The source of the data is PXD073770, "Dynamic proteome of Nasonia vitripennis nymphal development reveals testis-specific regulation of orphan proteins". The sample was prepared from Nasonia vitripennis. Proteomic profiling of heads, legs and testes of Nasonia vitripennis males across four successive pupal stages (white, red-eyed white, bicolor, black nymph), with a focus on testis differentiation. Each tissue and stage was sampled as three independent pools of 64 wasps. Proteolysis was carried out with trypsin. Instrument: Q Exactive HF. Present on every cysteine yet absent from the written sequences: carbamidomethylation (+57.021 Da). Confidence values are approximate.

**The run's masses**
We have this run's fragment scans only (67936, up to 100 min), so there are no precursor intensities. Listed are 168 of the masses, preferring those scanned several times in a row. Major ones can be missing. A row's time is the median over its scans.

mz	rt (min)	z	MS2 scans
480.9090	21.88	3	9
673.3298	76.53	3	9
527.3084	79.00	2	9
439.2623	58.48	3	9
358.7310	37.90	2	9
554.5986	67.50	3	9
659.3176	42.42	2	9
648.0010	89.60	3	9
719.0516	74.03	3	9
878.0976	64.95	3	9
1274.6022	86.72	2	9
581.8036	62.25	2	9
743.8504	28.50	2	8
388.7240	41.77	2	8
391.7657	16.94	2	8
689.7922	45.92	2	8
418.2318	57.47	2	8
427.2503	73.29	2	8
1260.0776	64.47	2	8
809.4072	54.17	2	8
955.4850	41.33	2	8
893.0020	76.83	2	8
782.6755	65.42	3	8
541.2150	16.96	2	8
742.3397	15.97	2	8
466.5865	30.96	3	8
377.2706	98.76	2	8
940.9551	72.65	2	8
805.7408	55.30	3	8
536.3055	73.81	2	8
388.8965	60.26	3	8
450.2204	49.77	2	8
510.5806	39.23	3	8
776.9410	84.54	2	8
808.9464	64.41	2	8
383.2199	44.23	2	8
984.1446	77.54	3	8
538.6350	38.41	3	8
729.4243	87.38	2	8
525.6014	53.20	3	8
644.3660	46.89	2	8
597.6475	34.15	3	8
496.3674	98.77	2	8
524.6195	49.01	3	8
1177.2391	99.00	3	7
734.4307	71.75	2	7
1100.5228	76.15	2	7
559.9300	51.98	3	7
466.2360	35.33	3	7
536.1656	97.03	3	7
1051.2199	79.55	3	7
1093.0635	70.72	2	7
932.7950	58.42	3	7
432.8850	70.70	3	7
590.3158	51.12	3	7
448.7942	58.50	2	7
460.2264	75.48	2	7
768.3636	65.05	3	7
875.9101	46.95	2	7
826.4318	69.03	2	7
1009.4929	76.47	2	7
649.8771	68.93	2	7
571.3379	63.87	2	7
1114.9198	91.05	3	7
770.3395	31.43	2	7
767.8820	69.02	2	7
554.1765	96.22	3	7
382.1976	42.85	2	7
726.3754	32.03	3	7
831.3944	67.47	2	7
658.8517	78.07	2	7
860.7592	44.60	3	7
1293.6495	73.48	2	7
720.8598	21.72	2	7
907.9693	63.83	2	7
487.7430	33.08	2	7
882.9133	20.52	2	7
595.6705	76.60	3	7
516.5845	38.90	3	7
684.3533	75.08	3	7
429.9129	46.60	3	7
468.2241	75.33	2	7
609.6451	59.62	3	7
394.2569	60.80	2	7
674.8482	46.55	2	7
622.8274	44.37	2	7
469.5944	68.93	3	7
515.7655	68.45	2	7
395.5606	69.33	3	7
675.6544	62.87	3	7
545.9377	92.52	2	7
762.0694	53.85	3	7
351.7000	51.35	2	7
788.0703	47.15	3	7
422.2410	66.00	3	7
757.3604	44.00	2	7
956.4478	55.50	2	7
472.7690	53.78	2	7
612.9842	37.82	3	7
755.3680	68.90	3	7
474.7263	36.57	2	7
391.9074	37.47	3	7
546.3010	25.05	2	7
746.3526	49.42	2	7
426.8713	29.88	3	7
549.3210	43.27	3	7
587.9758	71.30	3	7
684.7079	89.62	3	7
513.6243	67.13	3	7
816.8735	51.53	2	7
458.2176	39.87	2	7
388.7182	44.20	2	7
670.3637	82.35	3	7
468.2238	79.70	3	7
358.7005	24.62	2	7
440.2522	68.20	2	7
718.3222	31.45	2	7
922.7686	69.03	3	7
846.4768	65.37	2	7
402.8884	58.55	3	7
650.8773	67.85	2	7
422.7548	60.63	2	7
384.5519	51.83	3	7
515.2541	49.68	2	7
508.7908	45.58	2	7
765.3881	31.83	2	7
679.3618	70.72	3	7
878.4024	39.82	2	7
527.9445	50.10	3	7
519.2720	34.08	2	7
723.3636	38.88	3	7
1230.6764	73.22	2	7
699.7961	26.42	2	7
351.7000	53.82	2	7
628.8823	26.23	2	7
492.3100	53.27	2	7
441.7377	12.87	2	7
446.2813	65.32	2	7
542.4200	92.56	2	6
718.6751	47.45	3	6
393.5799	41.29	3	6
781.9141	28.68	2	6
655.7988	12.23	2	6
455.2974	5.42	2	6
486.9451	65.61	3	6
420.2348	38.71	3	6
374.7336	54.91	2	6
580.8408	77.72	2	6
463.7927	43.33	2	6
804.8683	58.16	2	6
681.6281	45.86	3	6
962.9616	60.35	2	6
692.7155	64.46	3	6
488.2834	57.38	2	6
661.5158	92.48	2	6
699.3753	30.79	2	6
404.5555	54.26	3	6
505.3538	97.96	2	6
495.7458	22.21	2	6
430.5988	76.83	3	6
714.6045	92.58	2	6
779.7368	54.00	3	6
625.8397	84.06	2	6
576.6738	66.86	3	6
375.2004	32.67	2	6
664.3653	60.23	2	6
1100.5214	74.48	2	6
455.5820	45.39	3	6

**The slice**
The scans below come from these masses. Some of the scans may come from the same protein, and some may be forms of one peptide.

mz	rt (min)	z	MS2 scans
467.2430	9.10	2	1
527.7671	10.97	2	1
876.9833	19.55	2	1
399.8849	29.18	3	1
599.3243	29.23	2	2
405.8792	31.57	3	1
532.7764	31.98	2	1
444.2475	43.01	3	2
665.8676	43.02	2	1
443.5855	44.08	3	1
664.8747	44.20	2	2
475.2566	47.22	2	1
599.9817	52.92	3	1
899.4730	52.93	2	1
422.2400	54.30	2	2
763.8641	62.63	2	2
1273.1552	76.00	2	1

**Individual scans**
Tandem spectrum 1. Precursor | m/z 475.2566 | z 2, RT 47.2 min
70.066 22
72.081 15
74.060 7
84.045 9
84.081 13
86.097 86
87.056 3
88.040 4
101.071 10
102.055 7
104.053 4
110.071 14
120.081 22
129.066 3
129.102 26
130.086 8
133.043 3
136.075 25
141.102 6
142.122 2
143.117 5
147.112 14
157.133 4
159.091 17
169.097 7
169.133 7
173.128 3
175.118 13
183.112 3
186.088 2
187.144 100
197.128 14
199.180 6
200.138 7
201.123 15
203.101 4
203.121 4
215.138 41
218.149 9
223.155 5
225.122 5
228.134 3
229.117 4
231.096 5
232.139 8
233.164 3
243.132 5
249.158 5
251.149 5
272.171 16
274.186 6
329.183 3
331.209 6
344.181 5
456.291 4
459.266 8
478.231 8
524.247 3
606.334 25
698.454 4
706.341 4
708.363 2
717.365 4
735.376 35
Match: TLEFQVGR, probability 99%
From: Phenylalanine--tRNA ligase beta subunit (A0A7M6UUY0)
Explained peaks: 187.144 [a2], 86.097 [imm L/I], 215.138 [b2], 735.376 [y6], 606.334 [y5], 120.081 [imm F], 72.081 [imm V], 197.128 [b2-H2O], 175.118 [y1], 101.071 [imm Q], 84.045 [imm E-H2O], 459.266 [y4], 232.139 [y2], 102.055 [imm E], 200.138 [QV-CO internal], 74.060 [a1], 331.209 [y3], 344.181 [b3], 243.132 [LE internal], 225.122 [LE-H2O internal], 717.365 [y6-H2O], 228.134 [QV internal]

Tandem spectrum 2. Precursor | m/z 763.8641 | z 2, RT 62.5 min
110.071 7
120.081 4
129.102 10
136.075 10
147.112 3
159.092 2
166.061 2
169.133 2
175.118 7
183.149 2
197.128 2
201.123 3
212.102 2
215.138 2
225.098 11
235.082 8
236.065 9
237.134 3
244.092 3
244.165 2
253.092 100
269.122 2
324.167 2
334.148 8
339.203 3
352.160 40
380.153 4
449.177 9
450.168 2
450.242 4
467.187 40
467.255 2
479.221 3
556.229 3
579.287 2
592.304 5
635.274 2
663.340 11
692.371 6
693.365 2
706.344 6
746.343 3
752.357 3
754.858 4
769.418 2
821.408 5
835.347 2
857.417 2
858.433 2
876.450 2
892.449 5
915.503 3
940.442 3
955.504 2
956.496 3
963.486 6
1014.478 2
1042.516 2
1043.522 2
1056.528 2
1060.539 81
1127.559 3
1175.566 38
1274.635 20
Match: DHVDPAAELEQFR, probability 99%
From: PPPDE domain-containing protein (A0A7M7M7G4)
Explained peaks: 253.092 [b2], 1060.539 [y9], 467.187 [b4], 352.160 [b3], 1175.566 [y10], 1274.635 [y11], 225.098 [a2], 449.177 [b4-H2O], 235.082 [b2-H2O], 334.148 [b3-H2O], 175.118 [y1], 110.071 [imm H], 692.371 [y5], 963.486 [y8], 706.344 [y12++], 892.449 [y7], 821.408 [y6], 450.242 [y3], 120.081 [imm F], 754.858 [prec-H2O++], 237.134 [HV internal], 1043.522 [y9-NH3], 835.347 [b8], 635.274 [b6], 579.287 [y4], 324.167 [a3]

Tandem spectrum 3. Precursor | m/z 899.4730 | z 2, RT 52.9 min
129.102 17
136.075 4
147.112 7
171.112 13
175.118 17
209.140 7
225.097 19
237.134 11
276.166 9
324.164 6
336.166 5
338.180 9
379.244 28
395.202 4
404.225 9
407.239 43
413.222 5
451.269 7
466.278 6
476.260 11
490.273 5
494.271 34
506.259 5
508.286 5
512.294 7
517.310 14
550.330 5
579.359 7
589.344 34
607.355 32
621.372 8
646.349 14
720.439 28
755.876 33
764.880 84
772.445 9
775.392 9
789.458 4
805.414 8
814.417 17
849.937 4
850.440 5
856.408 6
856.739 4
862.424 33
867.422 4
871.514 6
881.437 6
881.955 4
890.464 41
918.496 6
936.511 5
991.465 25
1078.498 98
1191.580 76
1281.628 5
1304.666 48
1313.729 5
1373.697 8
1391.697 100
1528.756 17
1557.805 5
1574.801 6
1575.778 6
Match: VAVHSLLSESEELQTR, probability 99%
From: PPPDE domain-containing protein (A0A7M7M7G4)
Explained peaks: 1391.697 [y12], 1078.498 [y9], 764.880 [y13++], 1191.580 [y10], 1304.666 [y11], 407.239 [b4], 890.464 [prec-H2O++], 589.344 [b6-H2O], 494.271 [b5], 862.424 [y7], 755.876 [y13-H2O++], 607.355 [b6], 379.244 [a4], 720.439 [b7], 991.465 [y8], 225.097 [HS internal], 1528.756 [y13], 175.118 [y1], 814.417 [y14++], 646.349 [y5], 517.310 [y4], 171.112 [b2], 476.260 [b5-H2O], 237.134 [VH internal], 404.225 [y3], 276.166 [y2], 775.392 [y6], 338.180 [HSL internal], 1373.697 [y12-H2O], 805.414 [y14-H2O++], 579.359 [a6], 451.269 [HSLL internal], 209.140 [VH-CO internal], 918.496 [b9-H2O], 466.278 [a5], 324.164 [VHS internal], 1281.628 [b12], 850.440 [y15++ 13C], 936.511 [b9], 395.202 [AVHS internal], 849.937 [y15++], 789.458 [b8-H2O]

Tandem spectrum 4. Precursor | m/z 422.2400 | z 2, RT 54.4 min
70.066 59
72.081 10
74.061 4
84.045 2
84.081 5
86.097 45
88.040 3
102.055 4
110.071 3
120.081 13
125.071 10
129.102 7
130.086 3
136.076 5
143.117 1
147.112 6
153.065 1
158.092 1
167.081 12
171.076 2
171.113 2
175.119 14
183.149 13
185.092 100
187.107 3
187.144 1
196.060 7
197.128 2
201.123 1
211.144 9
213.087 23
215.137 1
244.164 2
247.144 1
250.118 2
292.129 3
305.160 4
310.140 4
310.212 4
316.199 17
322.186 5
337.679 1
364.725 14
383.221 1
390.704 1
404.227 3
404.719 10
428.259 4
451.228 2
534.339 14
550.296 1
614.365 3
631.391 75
Match: DPPIVFR, probability 99%
From: PPPDE domain-containing protein (A0A7M7M7G4)
Explained peaks: 185.092 [a2], 631.391 [y5], 70.066 [imm P], 86.097 [imm L/I], 213.087 [b2], 316.199 [y5++], 175.119 [y1], 364.725 [y6++], 534.339 [y4], 183.149 [PI-CO internal], 120.081 [imm F], 72.081 [imm V], 211.144 [PI internal], 322.186 [y2], 305.160 [y2-NH3], 310.140 [b3], 310.212 [PIV internal], 88.040 [a1], 404.227 [y3-NH3], 614.365 [y5-NH3], 292.129 [b3-H2O], 158.092 [y1-NH3], 247.144 [VF internal]

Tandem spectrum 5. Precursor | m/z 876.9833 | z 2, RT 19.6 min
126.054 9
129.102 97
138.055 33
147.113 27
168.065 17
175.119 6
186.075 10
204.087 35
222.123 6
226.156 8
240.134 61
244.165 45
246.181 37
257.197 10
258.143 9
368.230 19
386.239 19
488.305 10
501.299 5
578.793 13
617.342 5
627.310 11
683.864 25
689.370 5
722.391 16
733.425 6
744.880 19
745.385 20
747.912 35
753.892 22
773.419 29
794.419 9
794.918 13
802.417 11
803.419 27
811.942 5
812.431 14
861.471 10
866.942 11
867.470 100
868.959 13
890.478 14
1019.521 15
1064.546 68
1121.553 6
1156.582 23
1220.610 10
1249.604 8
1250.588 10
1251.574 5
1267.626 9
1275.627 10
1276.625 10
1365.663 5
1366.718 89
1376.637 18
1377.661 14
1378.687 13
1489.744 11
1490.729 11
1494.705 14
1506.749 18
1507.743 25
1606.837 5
Match: no reliable match

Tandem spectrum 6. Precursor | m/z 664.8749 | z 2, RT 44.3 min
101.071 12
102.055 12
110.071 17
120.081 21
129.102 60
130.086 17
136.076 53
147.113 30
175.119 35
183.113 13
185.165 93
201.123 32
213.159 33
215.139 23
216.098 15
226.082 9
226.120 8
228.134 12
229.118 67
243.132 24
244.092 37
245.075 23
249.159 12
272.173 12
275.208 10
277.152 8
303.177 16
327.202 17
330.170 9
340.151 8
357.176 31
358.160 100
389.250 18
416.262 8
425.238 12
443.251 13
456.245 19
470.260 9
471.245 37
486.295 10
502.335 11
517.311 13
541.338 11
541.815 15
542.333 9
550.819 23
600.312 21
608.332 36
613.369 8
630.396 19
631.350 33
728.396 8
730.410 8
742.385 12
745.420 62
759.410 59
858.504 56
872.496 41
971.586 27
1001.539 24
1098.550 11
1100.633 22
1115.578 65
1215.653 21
Match: IDELIDQINKK, probability 99%
From: PPPDE domain-containing protein (A0A7M7M7G4)
Explained peaks: 358.160 [b3], 229.118 [b2], 745.420 [y6], 129.102 [y1-H2O], 858.504 [y7], 471.245 [b4], 244.092 [DQ internal], 608.332 [y10++], 201.123 [a2], 357.176 [IDQ internal], 147.113 [y1], 971.586 [y8], 243.132 [EL internal], 215.139 [EL-CO internal], 550.819 [y9++], 245.075 [DE internal], 1100.633 [y9], 1215.653 [y10], 630.396 [y5], 389.250 [y3], 130.086 [y1-NH3], 216.098 [DQ-CO internal], 541.815 [y9-H2O++], 443.251 [a4], 228.134 [IN internal], 101.071 [imm Q], 102.055 [imm E], 502.335 [y4], 275.208 [y2], 486.295 [y8++], 470.260 [LIDQ internal], 613.369 [y5-NH3], 728.396 [y6-NH3], 340.151 [b3-H2O]

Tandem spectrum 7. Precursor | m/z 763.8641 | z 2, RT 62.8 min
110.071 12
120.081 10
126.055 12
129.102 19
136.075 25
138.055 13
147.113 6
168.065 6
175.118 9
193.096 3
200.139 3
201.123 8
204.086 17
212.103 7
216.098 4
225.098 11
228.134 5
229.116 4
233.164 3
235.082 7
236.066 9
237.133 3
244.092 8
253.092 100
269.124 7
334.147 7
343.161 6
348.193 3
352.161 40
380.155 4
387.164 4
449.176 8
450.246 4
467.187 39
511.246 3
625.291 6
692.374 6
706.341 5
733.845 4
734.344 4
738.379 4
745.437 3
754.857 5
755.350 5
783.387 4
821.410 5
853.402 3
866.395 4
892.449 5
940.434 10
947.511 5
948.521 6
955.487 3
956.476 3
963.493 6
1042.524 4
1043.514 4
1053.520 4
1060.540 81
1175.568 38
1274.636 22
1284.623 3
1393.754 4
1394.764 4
The same precursor as scan 2 and at about the same time. Recurring here: scan 2's y3, y5, y6, y7, y8, y9, y10 and y11.
Match: DHVDPAAELEQFR, probability 99%
From: PPPDE domain-containing protein (A0A7M7M7G4)
Explained peaks: 253.092 [b2], 1060.540 [y9], 352.161 [b3], 467.187 [b4], 1175.568 [y10], 1274.636 [y11], 110.071 [imm H], 225.098 [a2], 120.081 [imm F], 175.118 [y1], 449.176 [b4-H2O], 334.147 [b3-H2O], 235.082 [b2-H2O], 692.374 [y5], 963.493 [y8], 892.449 [y7], 755.350 [prec-NH3++], 754.857 [prec-H2O++], 821.410 [y6], 1042.524 [y9-H2O], 450.246 [y3], 1043.514 [y9-NH3], 237.133 [HV internal]

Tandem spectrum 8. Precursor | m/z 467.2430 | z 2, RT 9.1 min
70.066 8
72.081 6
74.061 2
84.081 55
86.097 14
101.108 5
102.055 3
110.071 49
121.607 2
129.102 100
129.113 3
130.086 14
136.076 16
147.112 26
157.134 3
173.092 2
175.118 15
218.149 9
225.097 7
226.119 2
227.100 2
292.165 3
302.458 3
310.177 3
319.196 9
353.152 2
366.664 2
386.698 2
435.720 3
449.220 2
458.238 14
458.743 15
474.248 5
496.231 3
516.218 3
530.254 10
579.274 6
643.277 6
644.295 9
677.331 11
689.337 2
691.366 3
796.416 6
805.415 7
Match: HSQYVTAK, probability 99%
From: Exocyst complex component 3 (100118777, A0A7M7G3I5)
Explained peaks: 129.102 [y1-H2O], 84.081 [imm K-NH3], 110.071 [imm H], 147.112 [y1], 136.076 [imm Y], 458.743 [prec-H2O++ 13C], 130.086 [y1-NH3], 458.238 [prec-H2O++], 319.196 [y3], 218.149 [y2], 225.097 [b2], 796.416 [y7], 72.081 [imm V], 101.108 [imm K], 516.218 [b4], 353.152 [b3], 74.061 [imm T]

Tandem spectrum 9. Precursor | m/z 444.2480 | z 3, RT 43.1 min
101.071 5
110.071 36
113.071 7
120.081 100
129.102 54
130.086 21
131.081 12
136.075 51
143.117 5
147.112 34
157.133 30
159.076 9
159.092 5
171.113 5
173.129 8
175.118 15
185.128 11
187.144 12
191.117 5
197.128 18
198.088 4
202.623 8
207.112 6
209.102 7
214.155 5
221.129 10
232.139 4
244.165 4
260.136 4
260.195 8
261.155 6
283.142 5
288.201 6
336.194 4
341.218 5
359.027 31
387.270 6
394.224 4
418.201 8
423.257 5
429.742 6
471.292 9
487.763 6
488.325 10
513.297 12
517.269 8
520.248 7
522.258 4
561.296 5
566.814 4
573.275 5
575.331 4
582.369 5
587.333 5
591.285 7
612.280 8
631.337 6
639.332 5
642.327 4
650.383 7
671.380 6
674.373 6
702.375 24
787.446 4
Match: TPSIGKEFPLNK, probability 85%; or another sequence or form, probability 15%
From: Phenylalanine--tRNA ligase beta subunit (A0A7M6UUY0)
Explained peaks: 120.081 [imm F], 129.102 [y1-H2O], 147.112 [y1], 130.086 [y1-NH3], 131.081 [y2++], 471.292 [y4], 429.742 [y7-NH3++], 261.155 [y2], 171.113 [a2], 566.814 [y10++]

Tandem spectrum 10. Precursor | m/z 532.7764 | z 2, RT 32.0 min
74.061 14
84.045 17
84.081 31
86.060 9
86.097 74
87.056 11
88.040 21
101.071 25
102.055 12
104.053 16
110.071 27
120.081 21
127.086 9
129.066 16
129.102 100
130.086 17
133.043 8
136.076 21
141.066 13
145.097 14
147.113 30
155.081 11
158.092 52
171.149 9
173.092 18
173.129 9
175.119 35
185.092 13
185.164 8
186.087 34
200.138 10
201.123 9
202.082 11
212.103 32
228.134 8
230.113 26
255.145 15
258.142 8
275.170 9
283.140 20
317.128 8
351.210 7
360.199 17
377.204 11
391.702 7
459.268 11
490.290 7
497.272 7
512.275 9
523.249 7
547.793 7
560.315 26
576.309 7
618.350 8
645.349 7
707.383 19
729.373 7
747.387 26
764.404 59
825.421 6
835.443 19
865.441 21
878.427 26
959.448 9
Match: GATAGFTVGQR, probability 99%
From: PPPDE domain-containing protein (A0A7M7M7G4)
Explained peaks: 764.404 [y7], 158.092 [y1-NH3], 175.119 [y1], 212.103 [b3-H2O], 230.113 [b3], 560.315 [y5], 101.071 [a2], 120.081 [imm F], 283.140 [b4-H2O], 707.383 [y6], 835.443 [y8], 84.045 [imm Q-NH3], 360.199 [y3], 129.066 [b2], 74.061 [imm T], 459.268 [y4]

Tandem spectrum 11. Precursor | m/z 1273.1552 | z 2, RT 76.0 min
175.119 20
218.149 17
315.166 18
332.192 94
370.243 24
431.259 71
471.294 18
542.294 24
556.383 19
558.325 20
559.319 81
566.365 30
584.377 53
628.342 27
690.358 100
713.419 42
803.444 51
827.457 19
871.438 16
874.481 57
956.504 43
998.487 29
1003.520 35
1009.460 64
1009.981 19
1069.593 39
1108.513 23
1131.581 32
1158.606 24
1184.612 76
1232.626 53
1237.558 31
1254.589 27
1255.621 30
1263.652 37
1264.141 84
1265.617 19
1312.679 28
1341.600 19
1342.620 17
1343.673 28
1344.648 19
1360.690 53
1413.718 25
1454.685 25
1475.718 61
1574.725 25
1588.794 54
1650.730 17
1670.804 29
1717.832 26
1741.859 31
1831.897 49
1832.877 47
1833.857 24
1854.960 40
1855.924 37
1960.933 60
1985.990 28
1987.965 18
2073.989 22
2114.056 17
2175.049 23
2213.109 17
Match: no confident match
Part of the spectrum fits: KIQTIENELDQTQEALMQVNAK, charge 2, m/z 1272.66; its peaks: 218.149 [y2], 332.192 [y3], 370.243 [b3], 431.259 [y4], 471.294 [b4], 559.319 [y5], 584.377 [b5], 690.358 [y6], 713.419 [b6], 803.444 [y7], 827.457 [b7], 874.481 [y8], 956.504 [b8], 1003.520 [y9], 1069.593 [b9], 1131.581 [y10], 1184.612 [b10], 1232.626 [y11], 1312.679 [b11], 1360.690 [y12], 1413.718 [b12], 1475.718 [y13], 1588.794 [y14], 1717.832 [y15], 1741.859 [b15], 1831.897 [y16], 1960.933 [y17], 1985.990 [b17], 2114.056 [b18], 2175.049 [y19], 2213.109 [b19]

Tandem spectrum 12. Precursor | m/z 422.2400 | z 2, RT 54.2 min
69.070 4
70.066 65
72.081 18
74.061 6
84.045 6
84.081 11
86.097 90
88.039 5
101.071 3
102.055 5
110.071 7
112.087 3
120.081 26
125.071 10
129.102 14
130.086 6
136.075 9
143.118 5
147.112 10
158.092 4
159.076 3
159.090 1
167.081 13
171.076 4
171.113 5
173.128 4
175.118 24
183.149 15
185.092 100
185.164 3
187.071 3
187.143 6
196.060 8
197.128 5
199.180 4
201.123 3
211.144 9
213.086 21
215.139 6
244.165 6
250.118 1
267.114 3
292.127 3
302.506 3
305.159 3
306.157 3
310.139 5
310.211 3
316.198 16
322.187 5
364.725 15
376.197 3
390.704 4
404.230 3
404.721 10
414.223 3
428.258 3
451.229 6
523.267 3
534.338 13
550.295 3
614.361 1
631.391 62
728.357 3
Same precursor as scan 4 and at about the same time. Shared peaks include that scan's b2, b3, y1, y2, y4, y5, y5++ and y6++.
Match: DPPIVFR, probability 98%
From: PPPDE domain-containing protein (A0A7M7M7G4)
Explained peaks: 185.092 [a2], 86.097 [imm L/I], 70.066 [imm P], 631.391 [y5], 120.081 [imm F], 175.118 [y1], 213.086 [b2], 72.081 [imm V], 316.198 [y5++], 183.149 [PI-CO internal], 364.725 [y6++], 534.338 [y4], 211.144 [PI internal], 322.187 [y2], 310.139 [b3], 88.039 [a1], 158.092 [y1-NH3], 292.127 [b3-H2O], 310.211 [PIV internal], 112.087 [imm R-NH3], 404.230 [y3-NH3], 305.159 [y2-NH3], 614.361 [y5-NH3]

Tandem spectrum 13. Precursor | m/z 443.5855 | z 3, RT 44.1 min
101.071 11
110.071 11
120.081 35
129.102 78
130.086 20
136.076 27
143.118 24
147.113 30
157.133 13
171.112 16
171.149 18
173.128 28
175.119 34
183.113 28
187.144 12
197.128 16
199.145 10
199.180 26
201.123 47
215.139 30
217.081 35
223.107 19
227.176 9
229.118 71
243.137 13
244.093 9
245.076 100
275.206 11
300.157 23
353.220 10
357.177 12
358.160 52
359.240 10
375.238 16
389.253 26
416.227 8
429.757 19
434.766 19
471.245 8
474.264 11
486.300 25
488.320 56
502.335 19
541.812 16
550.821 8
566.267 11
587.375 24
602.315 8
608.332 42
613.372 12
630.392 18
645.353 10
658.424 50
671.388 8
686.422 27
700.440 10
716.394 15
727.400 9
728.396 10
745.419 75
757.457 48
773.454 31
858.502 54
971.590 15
Same neutral mass as scan 6, at another charge and at about the same time. Shared peaks include that scan's y4, y5, y6, y7, y8, y8++, y9++ and y10++.
Match: IDELIDQINKK, probability 99%
From: PPPDE domain-containing protein (A0A7M7M7G4)
Explained peaks: 129.102 [y1-H2O], 745.419 [y6], 229.118 [b2], 858.502 [y7], 358.160 [b3], 201.123 [a2], 608.332 [y10++], 147.113 [y1], 389.253 [y3], 486.300 [y8++], 130.086 [y1-NH3], 429.757 [y7++], 502.335 [y4], 630.392 [y5], 541.812 [y9-H2O++], 971.590 [y8], 357.177 [IDQ internal], 613.372 [y5-NH3], 275.206 [y2], 101.071 [imm Q], 728.396 [y6-NH3], 727.400 [y6-H2O], 471.245 [b4], 550.821 [y9++]

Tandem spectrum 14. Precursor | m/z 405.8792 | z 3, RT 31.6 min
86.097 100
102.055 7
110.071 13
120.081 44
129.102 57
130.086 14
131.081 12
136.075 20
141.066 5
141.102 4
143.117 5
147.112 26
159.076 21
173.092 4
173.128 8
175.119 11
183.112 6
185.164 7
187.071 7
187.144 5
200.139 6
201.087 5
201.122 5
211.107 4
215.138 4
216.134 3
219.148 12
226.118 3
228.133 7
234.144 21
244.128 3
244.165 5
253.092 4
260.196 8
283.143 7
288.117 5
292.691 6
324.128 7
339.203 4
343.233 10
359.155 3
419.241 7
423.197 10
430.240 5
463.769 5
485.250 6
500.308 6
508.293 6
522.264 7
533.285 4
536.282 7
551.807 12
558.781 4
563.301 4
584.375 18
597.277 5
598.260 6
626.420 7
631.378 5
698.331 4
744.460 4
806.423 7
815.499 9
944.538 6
Match: VFYDKTLDSK, probability 99%
From: PPPDE domain-containing protein (A0A7M7M7G4)
Explained peaks: 86.097 [imm L/I], 129.102 [y1-H2O], 120.081 [imm F], 147.112 [y1], 234.144 [y2], 136.075 [imm Y], 130.086 [y1-NH3], 219.148 [a2], 343.233 [KTL internal], 806.423 [y7], 485.250 [y8++], 563.301 [y5], 558.781 [y9++], 216.134 [y2-H2O]

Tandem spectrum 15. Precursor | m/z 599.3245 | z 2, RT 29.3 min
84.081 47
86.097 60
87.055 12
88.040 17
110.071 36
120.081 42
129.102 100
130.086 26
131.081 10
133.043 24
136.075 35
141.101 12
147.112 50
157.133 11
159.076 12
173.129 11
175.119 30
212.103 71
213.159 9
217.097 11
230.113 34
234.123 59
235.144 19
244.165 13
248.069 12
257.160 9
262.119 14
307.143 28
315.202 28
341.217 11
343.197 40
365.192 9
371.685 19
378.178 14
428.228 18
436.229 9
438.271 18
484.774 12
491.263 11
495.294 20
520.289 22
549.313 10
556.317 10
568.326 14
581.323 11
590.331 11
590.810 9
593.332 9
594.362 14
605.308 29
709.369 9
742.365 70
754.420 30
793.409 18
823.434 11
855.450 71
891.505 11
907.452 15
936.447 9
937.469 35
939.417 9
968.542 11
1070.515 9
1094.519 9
Match: GTAIIHNLACK, probability 99%
From: PPPDE domain-containing protein (A0A7M7M7G4)
Explained peaks: 129.102 [y1-H2O], 212.103 [b3-H2O], 855.450 [y7], 742.365 [y6], 86.097 [imm L/I], 147.112 [y1], 84.081 [imm K-NH3], 343.197 [b4], 110.071 [imm H], 230.113 [b3], 605.308 [y5], 307.143 [y2], 315.202 [a4], 130.086 [y1-NH3], 133.043 [imm C(cam)], 520.289 [y9++], 371.685 [y6++], 428.228 [y7++], 438.271 [b5-H2O], 378.178 [y3], 484.774 [y8++], 87.055 [imm N], 159.076 [b2], 891.505 [b9], 491.263 [y4], 131.081 [a2], 436.229 [HNLA internal], 590.810 [prec-NH3++], 365.192 [IHN internal]

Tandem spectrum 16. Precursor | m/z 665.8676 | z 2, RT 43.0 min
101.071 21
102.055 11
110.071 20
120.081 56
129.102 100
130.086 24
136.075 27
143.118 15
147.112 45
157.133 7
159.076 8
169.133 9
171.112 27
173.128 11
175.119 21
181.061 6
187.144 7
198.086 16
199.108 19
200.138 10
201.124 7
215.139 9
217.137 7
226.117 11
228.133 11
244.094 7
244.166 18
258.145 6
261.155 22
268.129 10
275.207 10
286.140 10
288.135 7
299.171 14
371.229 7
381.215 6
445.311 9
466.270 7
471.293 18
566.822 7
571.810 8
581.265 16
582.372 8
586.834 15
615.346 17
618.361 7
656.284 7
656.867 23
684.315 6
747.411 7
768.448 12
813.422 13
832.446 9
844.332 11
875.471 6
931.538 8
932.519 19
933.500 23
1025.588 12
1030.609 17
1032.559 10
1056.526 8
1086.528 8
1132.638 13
Same neutral mass as scan 9, in a different charge state and at about the same time. Shared peaks include that scan's y1, y2, y4 and y10++.
Match: TPSIGKEFPLNK, probability 90%
From: Phenylalanine--tRNA ligase beta subunit (A0A7M6UUY0)
Explained peaks: 129.102 [y1-H2O], 120.081 [imm F], 147.112 [y1], 171.112 [a2], 130.086 [y1-NH3], 656.867 [prec-H2O++], 261.155 [y2], 932.519 [y8], 199.108 [b2], 471.293 [y4], 615.346 [y11++], 1132.638 [y10], 102.055 [imm E], 268.129 [b3-H2O], 286.140 [b3], 566.822 [y10++], 618.361 [y5], 381.215 [b4-H2O], 258.145 [a3]

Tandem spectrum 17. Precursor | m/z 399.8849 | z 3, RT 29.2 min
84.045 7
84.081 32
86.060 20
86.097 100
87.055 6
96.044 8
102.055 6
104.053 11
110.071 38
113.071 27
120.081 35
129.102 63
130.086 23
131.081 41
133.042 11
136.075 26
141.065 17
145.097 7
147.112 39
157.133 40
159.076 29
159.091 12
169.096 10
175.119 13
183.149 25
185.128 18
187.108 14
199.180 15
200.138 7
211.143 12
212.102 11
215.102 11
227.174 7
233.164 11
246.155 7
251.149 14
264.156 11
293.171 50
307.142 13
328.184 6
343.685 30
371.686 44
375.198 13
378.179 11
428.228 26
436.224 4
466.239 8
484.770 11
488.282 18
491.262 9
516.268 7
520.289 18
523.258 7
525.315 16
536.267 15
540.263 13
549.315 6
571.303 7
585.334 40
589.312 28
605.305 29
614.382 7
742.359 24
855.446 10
Same neutral mass as scan 15, at another charge and at about the same time. The peaks in common include scan 15's y4, y5, y6, y6++, y7, y7++, y8++ and y9++.
Match: GTAIIHNLACK, probability 99%
From: PPPDE domain-containing protein (A0A7M7M7G4)
Explained peaks: 86.097 [imm L/I], 129.102 [y1-H2O], 371.686 [y6++], 131.081 [a2], 147.112 [y1], 110.071 [imm H], 84.081 [imm K-NH3], 605.305 [y5], 159.076 [b2], 428.228 [y7++], 742.359 [y6], 130.086 [y1-NH3], 520.289 [y9++], 141.065 [b2-H2O], 307.142 [y2], 484.770 [y8++], 212.102 [b3-H2O], 378.179 [y3], 133.042 [imm C(cam)], 855.446 [y7], 491.262 [y4], 87.055 [imm N]

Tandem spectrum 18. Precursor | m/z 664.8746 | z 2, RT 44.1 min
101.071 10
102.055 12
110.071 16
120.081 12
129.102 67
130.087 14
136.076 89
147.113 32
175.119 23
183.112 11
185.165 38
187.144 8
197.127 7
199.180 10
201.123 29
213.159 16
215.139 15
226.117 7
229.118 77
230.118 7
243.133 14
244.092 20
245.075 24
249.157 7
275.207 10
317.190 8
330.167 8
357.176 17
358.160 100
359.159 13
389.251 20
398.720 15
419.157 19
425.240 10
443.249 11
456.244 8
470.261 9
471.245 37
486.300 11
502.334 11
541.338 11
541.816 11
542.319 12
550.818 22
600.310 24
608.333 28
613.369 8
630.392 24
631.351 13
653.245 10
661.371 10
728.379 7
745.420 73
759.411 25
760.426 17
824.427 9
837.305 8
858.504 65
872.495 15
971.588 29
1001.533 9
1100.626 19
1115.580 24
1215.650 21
The same neutral mass as scan 13, at another charge and at about the same time. Recurring here: scan 13's y4, y5, y6, y7, y8, y8++, y9++ and y10++.
Match: IDELIDQINKK, probability 99%
From: PPPDE domain-containing protein (A0A7M7M7G4)
Explained peaks: 358.160 [b3], 229.118 [b2], 745.420 [y6], 129.102 [y1-H2O], 858.504 [y7], 471.245 [b4], 147.113 [y1], 971.588 [y8], 201.123 [a2], 608.333 [y10++], 630.392 [y5], 245.075 [DE internal], 550.818 [y9++], 1215.650 [y10], 244.092 [DQ internal], 389.251 [y3], 1100.626 [y9], 357.176 [IDQ internal], 215.139 [EL-CO internal], 243.133 [EL internal], 130.087 [y1-NH3], 102.055 [imm E], 542.319 [y9-H2O++ 13C], 541.816 [y9-H2O++], 502.334 [y4], 443.249 [a4], 486.300 [y8++], 275.207 [y2], 101.071 [imm Q], 470.261 [LIDQ internal], 613.369 [y5-NH3], 330.167 [a3]

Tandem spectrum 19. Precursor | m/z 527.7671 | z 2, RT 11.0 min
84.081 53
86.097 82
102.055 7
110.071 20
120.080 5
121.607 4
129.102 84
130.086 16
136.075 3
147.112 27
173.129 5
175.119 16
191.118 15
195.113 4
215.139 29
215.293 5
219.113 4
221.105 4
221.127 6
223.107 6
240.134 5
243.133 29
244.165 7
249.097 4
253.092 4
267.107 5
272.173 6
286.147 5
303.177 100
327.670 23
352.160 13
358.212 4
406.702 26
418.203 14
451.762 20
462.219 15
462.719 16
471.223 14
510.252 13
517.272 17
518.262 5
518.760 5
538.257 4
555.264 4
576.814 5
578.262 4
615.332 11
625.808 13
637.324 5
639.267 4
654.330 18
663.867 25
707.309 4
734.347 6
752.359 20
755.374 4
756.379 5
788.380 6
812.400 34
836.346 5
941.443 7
Match: IEGTHVDQR, probability 99%
From: Exocyst complex component 3 (100118777, A0A7M7G3I5)
Explained peaks: 303.177 [y2], 86.097 [imm L/I], 812.400 [y7], 215.139 [a2], 243.133 [b2], 406.702 [y7++], 327.670 [y5++], 752.359 [b7], 110.071 [imm H], 654.330 [y5], 517.272 [y4], 175.119 [y1], 462.719 [y8-H2O++ 13C], 462.219 [y8-H2O++], 471.223 [y8++], 418.203 [y3], 352.160 [HVD internal], 941.443 [y8], 102.055 [imm E], 734.347 [b7-H2O], 518.760 [prec-H2O++], 637.324 [b6], 286.147 [y2-NH3], 538.257 [b5], 755.374 [y6]

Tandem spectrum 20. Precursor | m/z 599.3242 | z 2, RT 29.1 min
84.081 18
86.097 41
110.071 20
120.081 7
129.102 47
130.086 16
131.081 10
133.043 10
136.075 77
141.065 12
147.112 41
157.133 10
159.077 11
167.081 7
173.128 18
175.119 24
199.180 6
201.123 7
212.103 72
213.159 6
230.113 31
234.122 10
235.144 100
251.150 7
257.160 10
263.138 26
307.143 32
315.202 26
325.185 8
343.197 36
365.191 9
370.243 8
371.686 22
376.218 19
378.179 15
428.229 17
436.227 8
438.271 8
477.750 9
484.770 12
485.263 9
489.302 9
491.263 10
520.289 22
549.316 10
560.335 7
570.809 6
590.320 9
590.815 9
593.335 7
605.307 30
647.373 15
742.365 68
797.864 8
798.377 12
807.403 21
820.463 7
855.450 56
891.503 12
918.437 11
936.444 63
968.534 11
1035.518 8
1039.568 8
The same precursor as scan 15 and at about the same time. Recurring here: scan 15's y4, y5, y6, y6++, y7, y7++, y8++ and y9++.
Match: GTAIIHNLACK, probability 99%
From: PPPDE domain-containing protein (A0A7M7M7G4)
Explained peaks: 212.103 [b3-H2O], 742.365 [y6], 855.450 [y7], 129.102 [y1-H2O], 86.097 [imm L/I], 147.112 [y1], 343.197 [b4], 307.143 [y2], 230.113 [b3], 605.307 [y5], 315.202 [a4], 520.289 [y9++], 371.686 [y6++], 110.071 [imm H], 84.081 [imm K-NH3], 428.229 [y7++], 130.086 [y1-NH3], 378.179 [y3], 484.770 [y8++], 891.503 [b9], 141.065 [b2-H2O], 159.077 [b2], 968.534 [y8], 133.043 [imm C(cam)], 491.263 [y4], 131.081 [a2], 365.191 [IHN internal], 590.320 [prec-H2O++], 590.815 [prec-NH3++], 1039.568 [y9], 325.185 [b4-H2O], 436.227 [HNLA internal], 438.271 [b5-H2O], 251.150 [IH internal], 593.335 [b6], 820.463 [b8], 570.809 [y10++]
Probable co-eluting peptide: YVECSALTQK, charge 2, m/z 599.79; its peaks: 263.138 [b2], 376.218 [y3], 489.302 [y4], 560.335 [y5], 647.373 [y6], 807.403 [y7], 936.444 [y8], 1035.518 [y9]

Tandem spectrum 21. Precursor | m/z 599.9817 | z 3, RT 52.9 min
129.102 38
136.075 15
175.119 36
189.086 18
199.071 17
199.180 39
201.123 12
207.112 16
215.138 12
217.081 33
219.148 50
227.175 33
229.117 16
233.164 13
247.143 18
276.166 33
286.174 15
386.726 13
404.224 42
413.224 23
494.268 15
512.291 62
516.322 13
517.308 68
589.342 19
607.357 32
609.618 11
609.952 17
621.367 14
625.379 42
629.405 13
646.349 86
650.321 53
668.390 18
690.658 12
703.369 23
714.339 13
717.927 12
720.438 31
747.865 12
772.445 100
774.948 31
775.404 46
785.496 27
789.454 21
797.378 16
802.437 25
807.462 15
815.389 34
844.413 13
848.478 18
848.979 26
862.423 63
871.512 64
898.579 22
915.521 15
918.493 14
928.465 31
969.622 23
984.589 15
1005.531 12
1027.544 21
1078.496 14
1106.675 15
Same neutral mass as scan 3, at another charge and at about the same time. Shared peaks include scan 3's b7, y1, y2, y3, y4, y5, y7 and y9.
Match: VAVHSLLSESEELQTR, probability 99%
From: PPPDE domain-containing protein (A0A7M7M7G4)
Explained peaks: 646.349 [y5], 517.308 [y4], 862.423 [y7], 404.224 [y3], 175.119 [y1], 276.166 [y2], 607.357 [b6], 720.438 [b7], 789.454 [b8-H2O], 589.342 [b6-H2O], 807.462 [b8], 494.268 [b5], 1078.496 [y9], 918.493 [b9-H2O], 844.413 [y7-H2O], 1005.531 [b10-H2O]
Probable co-eluting peptide: VFNVTQHALGVIVNKR, charge 3, m/z 599.02; its peaks: 247.143 [b2], 516.322 [y4], 629.405 [y5], 785.496 [y7], 898.579 [y8], 969.622 [y9], 1106.675 [y10]

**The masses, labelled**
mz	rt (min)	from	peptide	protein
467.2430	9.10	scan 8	HSQYVTAK	Exocyst complex component 3 (A0A7M7G3I5)
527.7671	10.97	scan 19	IEGTHVDQR	Exocyst complex component 3 (A0A7M7G3I5)
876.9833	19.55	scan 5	not assigned	-
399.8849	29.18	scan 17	GTAIIHNLACK	PPPDE domain-containing protein (A0A7M7M7G4)
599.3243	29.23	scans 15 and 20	GTAIIHNLACK	PPPDE domain-containing protein (A0A7M7M7G4)
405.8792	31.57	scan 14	VFYDKTLDSK	PPPDE domain-containing protein (A0A7M7M7G4)
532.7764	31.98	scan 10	GATAGFTVGQR	PPPDE domain-containing protein (A0A7M7M7G4)
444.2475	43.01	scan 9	TPSIGKEFPLNK	Phenylalanine--tRNA ligase beta subunit (A0A7M6UUY0)
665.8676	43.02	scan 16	TPSIGKEFPLNK	Phenylalanine--tRNA ligase beta subunit (A0A7M6UUY0)
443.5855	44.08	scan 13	IDELIDQINKK	PPPDE domain-containing protein (A0A7M7M7G4)
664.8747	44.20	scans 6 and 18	IDELIDQINKK	PPPDE domain-containing protein (A0A7M7M7G4)
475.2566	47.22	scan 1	TLEFQVGR	Phenylalanine--tRNA ligase beta subunit (A0A7M6UUY0)
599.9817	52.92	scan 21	VAVHSLLSESEELQTR	PPPDE domain-containing protein (A0A7M7M7G4)
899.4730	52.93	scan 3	VAVHSLLSESEELQTR	PPPDE domain-containing protein (A0A7M7M7G4)
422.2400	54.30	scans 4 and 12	DPPIVFR	PPPDE domain-containing protein (A0A7M7M7G4)
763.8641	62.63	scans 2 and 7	DHVDPAAELEQFR	PPPDE domain-containing protein (A0A7M7M7G4)
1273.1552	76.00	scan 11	not assigned	-

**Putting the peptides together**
- Scans 1, 9 and 16: 2 peptides of Phenylalanine--tRNA ligase beta subunit (A0A7M6UUY0). These scans cover residues 382-393 and 442-449 of its 589 residues.
- Scans 2, 3, 4, 6, 7, 10, 12, 13, 14, 15, 17, 18, 20 and 21: 7 peptides of PPPDE domain-containing protein (A0A7M7M7G4). These scans cover residues 160-170, 297-316, 358-367, 455-481 and 566-576 of its 580 residues.
- Scans 8 and 19: 2 peptides of Exocyst complex component 3 (100118777, A0A7M7G3I5). These scans cover residues 109-116 and 263-271 of its 747 residues.